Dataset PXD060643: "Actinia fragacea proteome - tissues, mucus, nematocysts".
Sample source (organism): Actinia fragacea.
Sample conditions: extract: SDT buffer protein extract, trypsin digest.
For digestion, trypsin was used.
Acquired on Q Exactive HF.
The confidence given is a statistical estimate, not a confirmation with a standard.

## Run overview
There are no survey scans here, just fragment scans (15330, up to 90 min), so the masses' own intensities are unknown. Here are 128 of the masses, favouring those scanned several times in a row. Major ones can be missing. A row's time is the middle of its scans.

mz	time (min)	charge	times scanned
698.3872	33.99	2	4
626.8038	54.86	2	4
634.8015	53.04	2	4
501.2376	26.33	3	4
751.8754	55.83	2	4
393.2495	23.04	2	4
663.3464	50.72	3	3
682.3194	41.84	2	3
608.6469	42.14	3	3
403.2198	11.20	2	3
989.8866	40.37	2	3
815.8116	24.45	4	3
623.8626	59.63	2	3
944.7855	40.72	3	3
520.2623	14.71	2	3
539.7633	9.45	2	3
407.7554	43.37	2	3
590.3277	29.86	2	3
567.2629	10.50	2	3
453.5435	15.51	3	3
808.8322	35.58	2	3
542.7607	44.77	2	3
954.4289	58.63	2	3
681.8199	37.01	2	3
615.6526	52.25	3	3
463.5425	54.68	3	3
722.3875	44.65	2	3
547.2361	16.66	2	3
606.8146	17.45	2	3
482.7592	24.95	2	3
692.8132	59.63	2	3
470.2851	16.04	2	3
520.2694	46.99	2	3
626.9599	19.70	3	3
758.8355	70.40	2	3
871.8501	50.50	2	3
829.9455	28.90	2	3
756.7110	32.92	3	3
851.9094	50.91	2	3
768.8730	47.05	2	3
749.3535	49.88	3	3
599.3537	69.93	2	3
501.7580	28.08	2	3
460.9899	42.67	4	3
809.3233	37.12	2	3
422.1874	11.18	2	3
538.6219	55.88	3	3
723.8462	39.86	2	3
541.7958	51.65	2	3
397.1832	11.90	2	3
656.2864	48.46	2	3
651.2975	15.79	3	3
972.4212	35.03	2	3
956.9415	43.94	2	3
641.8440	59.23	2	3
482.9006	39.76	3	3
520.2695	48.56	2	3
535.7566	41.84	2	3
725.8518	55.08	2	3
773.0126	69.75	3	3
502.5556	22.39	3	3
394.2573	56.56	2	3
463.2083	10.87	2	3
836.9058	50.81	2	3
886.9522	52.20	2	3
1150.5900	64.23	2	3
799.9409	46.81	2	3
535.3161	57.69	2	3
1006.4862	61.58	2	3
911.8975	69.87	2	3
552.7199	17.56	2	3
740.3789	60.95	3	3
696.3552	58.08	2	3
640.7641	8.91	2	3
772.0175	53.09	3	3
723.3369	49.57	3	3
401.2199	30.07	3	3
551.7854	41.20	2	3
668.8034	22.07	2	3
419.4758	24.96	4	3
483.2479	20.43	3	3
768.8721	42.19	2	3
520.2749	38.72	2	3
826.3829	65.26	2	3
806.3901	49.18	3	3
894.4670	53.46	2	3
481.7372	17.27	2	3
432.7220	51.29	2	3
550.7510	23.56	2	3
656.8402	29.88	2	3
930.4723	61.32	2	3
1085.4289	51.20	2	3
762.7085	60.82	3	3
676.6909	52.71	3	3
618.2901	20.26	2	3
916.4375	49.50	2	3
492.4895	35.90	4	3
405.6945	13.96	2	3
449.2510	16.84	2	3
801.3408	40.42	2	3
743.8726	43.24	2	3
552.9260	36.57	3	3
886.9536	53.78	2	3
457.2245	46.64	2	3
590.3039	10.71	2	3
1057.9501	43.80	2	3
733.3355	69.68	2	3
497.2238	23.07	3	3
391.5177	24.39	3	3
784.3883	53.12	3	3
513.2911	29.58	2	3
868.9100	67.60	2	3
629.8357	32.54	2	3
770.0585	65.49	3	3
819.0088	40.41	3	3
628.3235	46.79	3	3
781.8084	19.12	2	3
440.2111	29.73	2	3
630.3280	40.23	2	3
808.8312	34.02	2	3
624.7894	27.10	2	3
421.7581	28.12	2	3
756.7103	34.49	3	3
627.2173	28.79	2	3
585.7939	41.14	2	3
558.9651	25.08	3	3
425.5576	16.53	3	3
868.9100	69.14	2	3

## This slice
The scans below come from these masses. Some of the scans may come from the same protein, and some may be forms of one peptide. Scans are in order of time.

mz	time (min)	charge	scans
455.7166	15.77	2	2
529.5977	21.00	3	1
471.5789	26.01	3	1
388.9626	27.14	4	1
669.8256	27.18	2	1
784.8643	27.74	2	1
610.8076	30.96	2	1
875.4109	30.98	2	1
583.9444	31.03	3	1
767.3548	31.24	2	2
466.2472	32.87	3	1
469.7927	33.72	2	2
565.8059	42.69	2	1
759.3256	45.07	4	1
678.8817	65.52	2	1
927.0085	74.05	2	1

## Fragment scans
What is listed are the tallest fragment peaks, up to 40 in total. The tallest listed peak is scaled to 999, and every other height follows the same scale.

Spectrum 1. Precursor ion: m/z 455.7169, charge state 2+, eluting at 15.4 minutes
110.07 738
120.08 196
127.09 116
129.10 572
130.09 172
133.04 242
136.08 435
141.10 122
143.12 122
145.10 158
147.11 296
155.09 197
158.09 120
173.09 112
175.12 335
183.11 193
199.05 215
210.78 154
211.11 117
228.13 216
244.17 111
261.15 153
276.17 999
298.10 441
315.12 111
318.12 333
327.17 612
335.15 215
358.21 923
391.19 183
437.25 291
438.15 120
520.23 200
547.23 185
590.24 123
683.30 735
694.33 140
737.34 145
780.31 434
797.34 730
Annotated peaks: {"y2+": 276.17, "y5+": 683.30, "y6+": 797.34, "imm Y": 136.08, "y6-NH3+": 780.31, "y1+": 175.12, "b2+": 228.13, "b4+": 520.23, "b3+": 391.19, "y1-NH3+": 158.09, "b2-NH3+": 211.11}
Ranked matches:
1. INYEDTR (prob. 0.99)
Source protein: PDZ and LIM domain protein 5-like isoform X2 (LOC116308055, A0A6P8J3P7, Actinia tenebrosa)

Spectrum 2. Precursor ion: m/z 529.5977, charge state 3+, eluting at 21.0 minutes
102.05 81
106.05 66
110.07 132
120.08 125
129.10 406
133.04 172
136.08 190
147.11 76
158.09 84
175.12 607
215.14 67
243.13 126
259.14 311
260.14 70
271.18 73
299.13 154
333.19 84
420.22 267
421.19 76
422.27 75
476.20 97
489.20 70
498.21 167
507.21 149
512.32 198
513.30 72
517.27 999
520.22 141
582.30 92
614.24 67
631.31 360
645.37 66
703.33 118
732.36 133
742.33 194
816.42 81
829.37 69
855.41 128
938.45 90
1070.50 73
Annotated peaks: {"y5+": 517.27, "y1+": 175.12, "y6+": 631.31, "y5++": 259.14, "y4+": 420.22, "b6+": 742.33, "imm C(cam)": 133.04, "NPS internal": 299.13, "y7+": 732.36, "b7+": 855.41, "b5+": 582.30, "b8-H2O+": 938.45, "y1-NH3+": 158.09, "y3+": 333.19, "b4+": 422.27, "b9+": 1070.50, "PPVC(cam)C(cam) internal": 614.24, "LT internal": 215.14}
Ranked matches:
1. KPPVC(cam)C(cam)LTNPSTGR (prob. 0.99)
Source protein: Uncharacterized protein LOC116293621 (LOC116293621, A0A6P8HKN2, Actinia tenebrosa)

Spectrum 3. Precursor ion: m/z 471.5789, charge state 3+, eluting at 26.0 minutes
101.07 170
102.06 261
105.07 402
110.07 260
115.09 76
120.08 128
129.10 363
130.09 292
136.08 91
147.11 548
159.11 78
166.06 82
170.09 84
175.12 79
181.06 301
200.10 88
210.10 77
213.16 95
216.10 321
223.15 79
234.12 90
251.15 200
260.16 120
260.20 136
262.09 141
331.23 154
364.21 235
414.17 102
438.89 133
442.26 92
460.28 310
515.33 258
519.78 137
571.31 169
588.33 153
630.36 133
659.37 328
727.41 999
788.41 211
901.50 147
Annotated peaks: {"y1+": 147.11, "y1-H2O+": 129.10, "y6+": 659.37, "y4+": 460.28, "y1-NH3+": 130.09, "imm E": 102.06, "imm H": 110.07, "y7+": 788.41, "imm Q": 101.07, "y5-NH3+": 571.31, "y3+": 331.23, "y5+": 588.33, "y8+": 901.50, "b2+": 262.09, "y9++": 519.78, "y2+": 260.20, "y4-H2O+": 442.26}
Ranked matches:
1. NM(ox)IHIEAQEAIK (prob. 0.99)
Source protein: PDZ and LIM domain protein 5-like isoform X2 (LOC116308055, A0A6P8J3P7, Actinia tenebrosa)

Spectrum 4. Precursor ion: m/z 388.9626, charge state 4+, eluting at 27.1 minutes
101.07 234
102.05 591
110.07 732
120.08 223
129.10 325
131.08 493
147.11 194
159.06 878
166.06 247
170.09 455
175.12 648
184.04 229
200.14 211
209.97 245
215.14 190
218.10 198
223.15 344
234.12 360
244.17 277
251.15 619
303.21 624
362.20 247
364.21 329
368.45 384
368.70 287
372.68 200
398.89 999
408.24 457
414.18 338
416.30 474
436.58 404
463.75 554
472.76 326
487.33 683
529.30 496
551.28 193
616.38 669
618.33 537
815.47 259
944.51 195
Annotated peaks: {"y10+++": 398.89, "imm H": 110.07, "y4+": 487.33, "y5+": 616.38, "y1+": 175.12, "y2+": 303.21, "IH internal": 251.15, "imm E": 102.05, "y8-H2O++": 463.75, "y9++": 529.30, "y3+": 416.30, "y7++": 408.24, "y11+++": 436.58, "IH-CO internal": 223.15, "y6-NH3++": 364.21, "y8++": 472.76, "y4++": 244.17, "y7+": 815.47, "imm Q": 101.07, "y3-NH3++": 200.14, "a2+": 218.10, "y8+": 944.51}
Ranked matches:
1. NMIHIEAQEAIKR (prob. 0.99)
Source protein: PDZ and LIM domain protein 5-like isoform X2 (LOC116308055, A0A6P8J3P7, Actinia tenebrosa)

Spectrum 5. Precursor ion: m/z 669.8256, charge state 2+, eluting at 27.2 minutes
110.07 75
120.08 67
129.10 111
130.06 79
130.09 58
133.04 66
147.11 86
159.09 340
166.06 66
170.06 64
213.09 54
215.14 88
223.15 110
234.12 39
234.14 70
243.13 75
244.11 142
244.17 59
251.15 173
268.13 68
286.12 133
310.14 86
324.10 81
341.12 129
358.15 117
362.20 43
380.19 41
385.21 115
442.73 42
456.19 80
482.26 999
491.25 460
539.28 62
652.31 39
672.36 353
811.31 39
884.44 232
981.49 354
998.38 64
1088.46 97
Annotated peaks: {"y9++": 491.25, "y9+": 981.49, "y6+": 672.36, "imm W": 159.09, "y8+": 884.44, "b2+": 244.11, "b3-NH3+": 341.12, "b3+": 358.15, "y1-H2O+": 129.10, "y1+": 147.11, "PPD internal": 310.14, "y2+": 234.14, "y1-NH3+": 130.09, "PD internal": 213.09, "y3+": 362.20, "y8++": 442.73}
Ranked matches:
1. WGNPPDPNVQSK (prob. 0.99)
Source protein: PDZ and LIM domain protein 5-like isoform X2 (LOC116308055, A0A6P8J3P7, Actinia tenebrosa)

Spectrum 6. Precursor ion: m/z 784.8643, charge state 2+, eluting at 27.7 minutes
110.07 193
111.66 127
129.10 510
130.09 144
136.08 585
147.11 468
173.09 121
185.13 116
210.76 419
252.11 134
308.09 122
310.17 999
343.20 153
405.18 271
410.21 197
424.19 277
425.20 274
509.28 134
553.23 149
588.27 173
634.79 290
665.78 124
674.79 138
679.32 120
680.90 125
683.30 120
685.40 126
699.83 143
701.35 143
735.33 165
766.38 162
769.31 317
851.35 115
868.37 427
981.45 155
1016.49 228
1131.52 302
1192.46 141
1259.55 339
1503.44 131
Annotated peaks: {"y2+": 310.17, "imm Y": 136.08, "y1-H2O+": 129.10, "y1+": 147.11, "b8+": 868.37, "b11+": 1259.55, "b7+": 769.31, "y9+": 1131.52, "y10++": 634.79, "y3+": 425.20, "y8+": 1016.49, "imm H": 110.07, "y4+": 588.27, "y12++": 735.33, "b9+": 981.45, "b5+": 553.23, "y1-NH3+": 130.09, "y5+": 701.35, "NH internal": 252.11, "y11-NH3++": 683.30, "b8-NH3+": 851.35}
Ranked matches:
1. VSNHDSEVLYDYK (prob. 0.99)
Source protein: Uncharacterized protein LOC116293621 (LOC116293621, A0A6P8HKN2, Actinia tenebrosa)

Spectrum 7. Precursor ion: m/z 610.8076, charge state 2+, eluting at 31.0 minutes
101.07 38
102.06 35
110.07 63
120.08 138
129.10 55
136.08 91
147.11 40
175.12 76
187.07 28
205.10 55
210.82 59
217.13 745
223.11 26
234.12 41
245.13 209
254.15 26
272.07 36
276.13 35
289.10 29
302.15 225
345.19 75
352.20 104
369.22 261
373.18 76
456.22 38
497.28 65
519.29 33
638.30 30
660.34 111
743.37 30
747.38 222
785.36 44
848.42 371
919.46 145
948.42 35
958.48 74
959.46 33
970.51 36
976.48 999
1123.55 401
Annotated peaks: {"y9+": 976.48, "a2+": 217.13, "y10+": 1123.55, "y7+": 848.42, "y3+": 369.22, "b3+": 302.15, "y6+": 747.38, "b2+": 245.13, "y8+": 919.46, "imm F": 120.08, "y5+": 660.34, "y3-NH3+": 352.20, "imm Y": 136.08, "y1+": 175.12, "b4+": 373.18, "a4+": 345.19, "y9-H2O+": 958.48, "y4+": 497.28, "FG internal": 205.10, "imm Q": 101.07, "b5-H2O+": 456.22, "FGA internal": 276.13}
Ranked matches:
1. PFGATSYQPPR (prob. 0.99)
Source protein: PDZ and LIM domain protein 5-like isoform X2 (LOC116308055, A0A6P8J3P7, Actinia tenebrosa)

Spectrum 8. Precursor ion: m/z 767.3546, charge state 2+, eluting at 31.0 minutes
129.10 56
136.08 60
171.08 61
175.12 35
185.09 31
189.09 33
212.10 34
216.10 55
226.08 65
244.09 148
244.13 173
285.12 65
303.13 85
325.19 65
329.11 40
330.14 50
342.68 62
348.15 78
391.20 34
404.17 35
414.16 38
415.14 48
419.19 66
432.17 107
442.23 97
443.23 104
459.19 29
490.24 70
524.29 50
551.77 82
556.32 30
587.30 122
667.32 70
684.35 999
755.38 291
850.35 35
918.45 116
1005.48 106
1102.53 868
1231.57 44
Annotated peaks: {"y6+": 684.35, "y10+": 1102.53, "y7+": 755.38, "NE internal": 244.09, "y5+": 587.30, "y8+": 918.45, "b4+": 432.17, "y9+": 1005.48, "b3+": 303.13, "y10++": 551.77, "PSY internal": 348.15, "y4+": 490.24, "y6-NH3+": 667.32, "PSYA internal": 419.19, "b3-H2O+": 285.12, "NE-H2O internal": 226.08, "b2-H2O+": 171.08, "imm Y": 136.08, "TN internal": 216.10, "PSY-H2O internal": 330.14, "b4-NH3+": 415.14, "y11+": 1231.57, "b4-H2O+": 414.16, "y1+": 175.12, "b8+": 850.35, "a4+": 404.17, "b2+": 189.09, "PS internal": 185.09}
Ranked matches:
1. STNEPSYAPPPMSR (prob. 0.99)
Source protein: PDZ and LIM domain protein 5-like isoform X2 (LOC116308055, A0A6P8J3P7, Actinia tenebrosa)

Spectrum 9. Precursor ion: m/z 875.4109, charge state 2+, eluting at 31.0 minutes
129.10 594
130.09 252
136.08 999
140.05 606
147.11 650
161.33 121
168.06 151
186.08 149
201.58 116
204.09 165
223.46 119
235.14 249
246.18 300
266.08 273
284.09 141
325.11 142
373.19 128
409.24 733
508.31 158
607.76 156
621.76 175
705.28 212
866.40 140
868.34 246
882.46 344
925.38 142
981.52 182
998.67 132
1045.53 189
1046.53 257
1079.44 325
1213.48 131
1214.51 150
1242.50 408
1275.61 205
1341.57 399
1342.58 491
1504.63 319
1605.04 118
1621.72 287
Annotated peaks: {"imm Y": 136.08, "y3+": 409.24, "y1+": 147.11, "y1-H2O+": 129.10, "b12+ isotope": 1342.58, "b11+": 1242.50, "b12+": 1341.57, "y8+": 882.46, "b10+": 1079.44, "b13+": 1504.63, "y2+": 246.18, "y14+": 1621.72, "y1-NH3+": 130.09, "b7+": 868.34, "b6+": 705.28, "y11+": 1275.61, "y9+": 1045.53, "b11++": 621.76, "y4+": 508.31, "a11+": 1214.51, "b8+": 925.38, "precursor-H2O++": 866.40}
Ranked matches:
1. KGC(cam)ETEYGPGYVYVK (prob. 0.99)
Source protein: Uncharacterized protein LOC116293621 (LOC116293621, A0A6P8HKN2, Actinia tenebrosa)

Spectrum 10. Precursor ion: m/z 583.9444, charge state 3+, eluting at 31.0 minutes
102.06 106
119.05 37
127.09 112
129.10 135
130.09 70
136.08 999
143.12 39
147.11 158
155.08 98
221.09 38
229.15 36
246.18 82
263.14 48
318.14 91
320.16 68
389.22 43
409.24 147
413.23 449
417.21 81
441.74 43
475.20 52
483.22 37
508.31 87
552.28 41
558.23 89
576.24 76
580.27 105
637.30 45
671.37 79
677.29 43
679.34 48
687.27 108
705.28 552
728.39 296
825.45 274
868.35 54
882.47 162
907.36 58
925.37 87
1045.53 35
Same neutral mass as scan 9, in a different charge state and at about the same time. Recurring here: that scan's b7+, b8+, y1+, y2+, y3+, y4+, y8+ and y9+.
Annotated peaks: {"imm Y": 136.08, "b6+": 705.28, "y7++": 413.23, "y6+": 728.39, "y7+": 825.45, "y8+": 882.47, "y1+": 147.11, "y3+": 409.24, "y1-H2O+": 129.10, "GP-CO internal": 127.09, "b6-H2O+": 687.27, "imm E": 102.06, "PGYVY internal": 580.27, "GP internal": 155.08, "YGP internal": 318.14, "b5-H2O+": 558.23, "b8+": 925.37, "y4+": 508.31, "y2+": 246.18, "PGYV internal": 417.21, "y5+": 671.37, "b5+": 576.24, "y1-NH3+": 130.09, "GYV internal": 320.16, "b8-H2O+": 907.36, "b7+": 868.35, "b4+": 475.20, "YV internal": 263.14, "PGYVYV internal": 679.34, "a6+": 677.29, "y8++": 441.74, "YG internal": 221.09, "GYVY internal": 483.22, "y2-NH3+": 229.15, "y9+": 1045.53}
Ranked matches:
1. KGC(cam)ETEYGPGYVYVK (prob. 0.99)
Source protein: Uncharacterized protein LOC116293621 (LOC116293621, A0A6P8HKN2, Actinia tenebrosa)

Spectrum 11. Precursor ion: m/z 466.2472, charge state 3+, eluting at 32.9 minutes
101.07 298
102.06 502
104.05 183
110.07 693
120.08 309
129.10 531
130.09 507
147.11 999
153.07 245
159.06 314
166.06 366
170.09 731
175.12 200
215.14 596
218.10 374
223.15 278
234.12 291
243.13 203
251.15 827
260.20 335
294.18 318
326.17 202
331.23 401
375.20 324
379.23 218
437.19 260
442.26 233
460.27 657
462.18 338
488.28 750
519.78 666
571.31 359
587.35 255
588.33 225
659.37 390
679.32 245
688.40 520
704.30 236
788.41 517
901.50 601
Relative to scan 3, this peptide measures about 16.00 Da lighter. The peaks in common include that scan's y2+, y3+, y4+, y5+, y6+, y7+, y8+ and y9++.
Annotated peaks: {"y1+": 147.11, "IH internal": 251.15, "imm H": 110.07, "y9++": 519.78, "y4+": 460.27, "y8+": 901.50, "IE-CO internal": 215.14, "y1-H2O+": 129.10, "y7+": 788.41, "y1-NH3+": 130.09, "imm E": 102.06, "y3+": 331.23, "y6+": 659.37, "a2+": 218.10, "y5-NH3+": 571.31, "y2+": 260.20, "imm Q": 101.07, "IH-CO internal": 223.15, "y4-H2O+": 442.26, "y5+": 588.33, "IE internal": 243.13, "imm M": 104.05}
Ranked matches:
1. NMIHIEAQEAIK (prob. 0.99)
Source protein: PDZ and LIM domain protein 5-like isoform X2 (LOC116308055, A0A6P8J3P7, Actinia tenebrosa)

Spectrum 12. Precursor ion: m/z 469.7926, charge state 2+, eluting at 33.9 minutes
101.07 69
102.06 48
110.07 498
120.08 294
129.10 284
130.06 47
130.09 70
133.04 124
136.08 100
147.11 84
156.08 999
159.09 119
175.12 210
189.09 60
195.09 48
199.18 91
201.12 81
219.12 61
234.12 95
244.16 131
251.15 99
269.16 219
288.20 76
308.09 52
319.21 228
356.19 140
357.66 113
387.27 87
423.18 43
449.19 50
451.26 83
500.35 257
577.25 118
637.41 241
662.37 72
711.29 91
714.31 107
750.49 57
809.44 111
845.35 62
Annotated peaks: {"imm H": 110.07, "y4+": 500.35, "y1+": 175.12, "b2+": 201.12, "y2+": 288.20}
Ranked matches:
1. TVHTVLLR (prob. 0.75)
2. TVTHVLLR (prob. 0.15)
Source protein: Protein-UDP acetylgalactosaminyltransferase 7 (LOC116301000, A0A6P8IGI1, Actinia tenebrosa), if the peptide is right

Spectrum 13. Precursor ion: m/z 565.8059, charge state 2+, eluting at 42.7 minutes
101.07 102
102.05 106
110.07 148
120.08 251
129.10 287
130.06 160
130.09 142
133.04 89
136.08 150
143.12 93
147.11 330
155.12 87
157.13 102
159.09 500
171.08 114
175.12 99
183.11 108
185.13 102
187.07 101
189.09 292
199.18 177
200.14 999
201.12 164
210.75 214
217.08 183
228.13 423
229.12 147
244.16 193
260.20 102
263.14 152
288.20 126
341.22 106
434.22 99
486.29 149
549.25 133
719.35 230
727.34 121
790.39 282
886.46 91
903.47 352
Annotated peaks: {"a2+": 200.14, "b2+": 228.13, "y9+": 903.47, "y1+": 147.11, "DT-CO internal": 189.09, "y1-H2O+": 129.10, "y8+": 790.39, "y7+": 719.35, "DT internal": 217.08, "LD-CO internal": 201.12, "LD internal": 229.12, "y1-NH3+": 130.09, "y5+": 549.25, "b3+": 341.22, "imm E": 102.05, "LA-CO internal": 157.13, "LA internal": 185.13, "EG internal": 187.07, "y4+": 434.22}
Ranked matches:
1. NILAGLDTEGK (prob. 0.99)
Source protein: Proteasome subunit beta (LOC116289169, A0A6P8H9Q8, Actinia tenebrosa)

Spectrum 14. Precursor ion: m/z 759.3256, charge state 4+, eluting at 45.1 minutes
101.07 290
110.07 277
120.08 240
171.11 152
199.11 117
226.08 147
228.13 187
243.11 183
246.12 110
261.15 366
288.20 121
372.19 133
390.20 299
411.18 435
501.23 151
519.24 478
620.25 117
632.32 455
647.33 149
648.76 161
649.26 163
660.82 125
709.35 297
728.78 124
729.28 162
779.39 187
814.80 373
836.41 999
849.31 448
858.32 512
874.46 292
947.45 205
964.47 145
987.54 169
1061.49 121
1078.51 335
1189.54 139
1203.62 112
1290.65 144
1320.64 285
Annotated peaks: {"y8+": 836.41, "b15++": 858.32, "y5+": 519.24, "y6+": 632.32, "b15-H2O++": 849.31, "b3+": 411.18, "b14++": 814.80, "y3+": 261.15, "y10+": 1078.51, "y4+": 390.20, "imm Q": 101.07, "imm H": 110.07, "imm F": 120.08, "y9-NH3+": 947.45, "y7+": 779.39, "QN internal": 243.11, "b11++ isotope": 649.26, "b12++ isotope": 729.28, "b11++": 648.76, "y5-H2O+": 501.23, "y9+": 964.47, "y11-NH3+": 1189.54, "y4-H2O+": 372.19, "b12++": 728.78, "y10-NH3+": 1061.49, "b10++": 620.25, "a2+": 246.12}
Ranked matches:
1. SWHPDHFTC(cam)AGC(cam)GDSLQNQGFIEEGGK (prob. 0.99)
Source protein: PDZ and LIM domain protein 5-like isoform X2 (LOC116308055, A0A6P8J3P7, Actinia tenebrosa)

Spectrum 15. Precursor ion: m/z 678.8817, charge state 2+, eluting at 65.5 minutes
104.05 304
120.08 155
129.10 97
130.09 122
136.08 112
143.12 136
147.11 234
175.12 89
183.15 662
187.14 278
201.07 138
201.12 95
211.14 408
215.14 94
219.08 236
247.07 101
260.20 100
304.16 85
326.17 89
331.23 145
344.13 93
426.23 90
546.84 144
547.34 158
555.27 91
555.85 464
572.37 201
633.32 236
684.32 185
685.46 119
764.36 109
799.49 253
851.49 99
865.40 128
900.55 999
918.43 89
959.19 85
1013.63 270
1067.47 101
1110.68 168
Annotated peaks: {"y8+": 900.55, "PL-CO internal": 183.15, "y10++": 555.85, "PL internal": 211.14, "imm M": 104.05, "LT-CO internal": 187.14, "y9+": 1013.63, "y7+": 799.49, "a2+": 219.08, "y1+": 147.11, "y5+": 572.37, "y10+": 1110.68, "y10-NH3++": 547.34, "y3+": 331.23, "y10-H2O++": 546.84, "y1-NH3+": 130.09, "y6+": 685.46, "b2+": 247.07, "y2+": 260.20, "y1-H2O+": 129.10, "LT internal": 215.14, "b3+": 344.13, "PLTN internal": 426.23, "DPL internal": 326.17}
Ranked matches:
1. MDPLTNIQIALK (prob. 0.99)
Source protein: AP complex subunit beta (LOC116292641, A0A6P8HJ22, Actinia tenebrosa)

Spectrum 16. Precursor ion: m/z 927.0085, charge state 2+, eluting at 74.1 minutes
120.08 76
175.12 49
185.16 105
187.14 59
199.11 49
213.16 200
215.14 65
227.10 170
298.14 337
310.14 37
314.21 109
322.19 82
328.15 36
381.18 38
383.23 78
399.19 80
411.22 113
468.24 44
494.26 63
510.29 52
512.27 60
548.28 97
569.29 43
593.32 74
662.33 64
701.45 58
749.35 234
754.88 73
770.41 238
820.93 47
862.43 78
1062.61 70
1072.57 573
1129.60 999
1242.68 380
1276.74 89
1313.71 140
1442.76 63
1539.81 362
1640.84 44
Annotated peaks: {"y10+": 1129.60, "y9+": 1072.57, "y11+": 1242.68, "y14+": 1539.81, "PEA internal": 298.14, "y14++": 770.41, "y6+": 749.35, "b2+": 213.16, "PE internal": 227.10, "y12+": 1313.71, "PEAL internal": 411.22, "b3+": 314.21, "a2+": 185.16, "y4+": 548.28, "y2+": 322.19, "TPEA internal": 399.19, "y7+": 862.43, "imm F": 120.08, "b6-H2O+": 593.32, "LT internal": 215.14, "y5+": 662.33, "y13+": 1442.76, "LT-CO internal": 187.14, "TP internal": 199.11, "y1+": 175.12, "y15++": 820.93, "y15+": 1640.84, "PEALG internal": 468.24, "TPE-H2O internal": 310.14, "TPE internal": 328.15}
Ranked matches:
1. VLTPEALGPLLSNPEFR (prob. 0.99)
Source protein: Proteasomal ubiquitin receptor ADRM1-A-like isoform X1 (LOC116292149, A0A6P8HFS6, Actinia tenebrosa)

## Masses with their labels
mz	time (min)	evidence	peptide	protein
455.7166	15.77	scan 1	INYEDTR	PDZ and LIM domain protein 5-like isoform X2 (A0A6P8J3P7)
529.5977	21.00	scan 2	KPPVC(cam)C(cam)LTNPSTGR	Uncharacterized protein LOC116293621 (A0A6P8HKN2)
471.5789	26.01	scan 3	NM(ox)IHIEAQEAIK	PDZ and LIM domain protein 5-like isoform X2 (A0A6P8J3P7)
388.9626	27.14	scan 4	NMIHIEAQEAIKR	PDZ and LIM domain protein 5-like isoform X2 (A0A6P8J3P7)
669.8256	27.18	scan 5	WGNPPDPNVQSK	PDZ and LIM domain protein 5-like isoform X2 (A0A6P8J3P7)
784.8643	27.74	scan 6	VSNHDSEVLYDYK	Uncharacterized protein LOC116293621 (A0A6P8HKN2)
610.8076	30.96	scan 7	PFGATSYQPPR	PDZ and LIM domain protein 5-like isoform X2 (A0A6P8J3P7)
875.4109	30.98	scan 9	KGC(cam)ETEYGPGYVYVK	Uncharacterized protein LOC116293621 (A0A6P8HKN2)
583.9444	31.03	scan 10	KGC(cam)ETEYGPGYVYVK	Uncharacterized protein LOC116293621 (A0A6P8HKN2)
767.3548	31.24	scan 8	STNEPSYAPPPMSR	PDZ and LIM domain protein 5-like isoform X2 (A0A6P8J3P7)
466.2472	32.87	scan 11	NMIHIEAQEAIK	PDZ and LIM domain protein 5-like isoform X2 (A0A6P8J3P7)
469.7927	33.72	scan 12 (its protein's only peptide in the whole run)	TVHTVLLR (uncertain)	Protein-UDP acetylgalactosaminyltransferase 7 (A0A6P8IGI1), if the peptide is right (rests on one peptide)
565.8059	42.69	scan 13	NILAGLDTEGK	Proteasome subunit beta (A0A6P8H9Q8)
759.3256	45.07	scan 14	SWHPDHFTC(cam)AGC(cam)GDSLQNQGFIEEGGK	PDZ and LIM domain protein 5-like isoform X2 (A0A6P8J3P7)
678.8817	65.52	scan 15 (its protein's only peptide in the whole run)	MDPLTNIQIALK	AP complex subunit beta (A0A6P8HJ22) (rests on one peptide)
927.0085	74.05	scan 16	VLTPEALGPLLSNPEFR	Proteasomal ubiquitin receptor ADRM1-A-like isoform X1 (A0A6P8HFS6)

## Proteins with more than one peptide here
- Scans 1, 3, 4, 5, 7, 8, 11 and 14: 7 peptides of PDZ and LIM domain protein 5-like isoform X2 (LOC116308055, A0A6P8J3P7, Actinia tenebrosa). These scans cover residues 57-76, 119-129, 226-237, 319-332 and 431-457 of its 586 residues.
- Scans 2, 6, 9 and 10: 3 peptides of Uncharacterized protein LOC116293621 (LOC116293621, A0A6P8HKN2, Actinia tenebrosa). These scans cover residues 54-66, 152-166 and 189-202 of its 220 residues.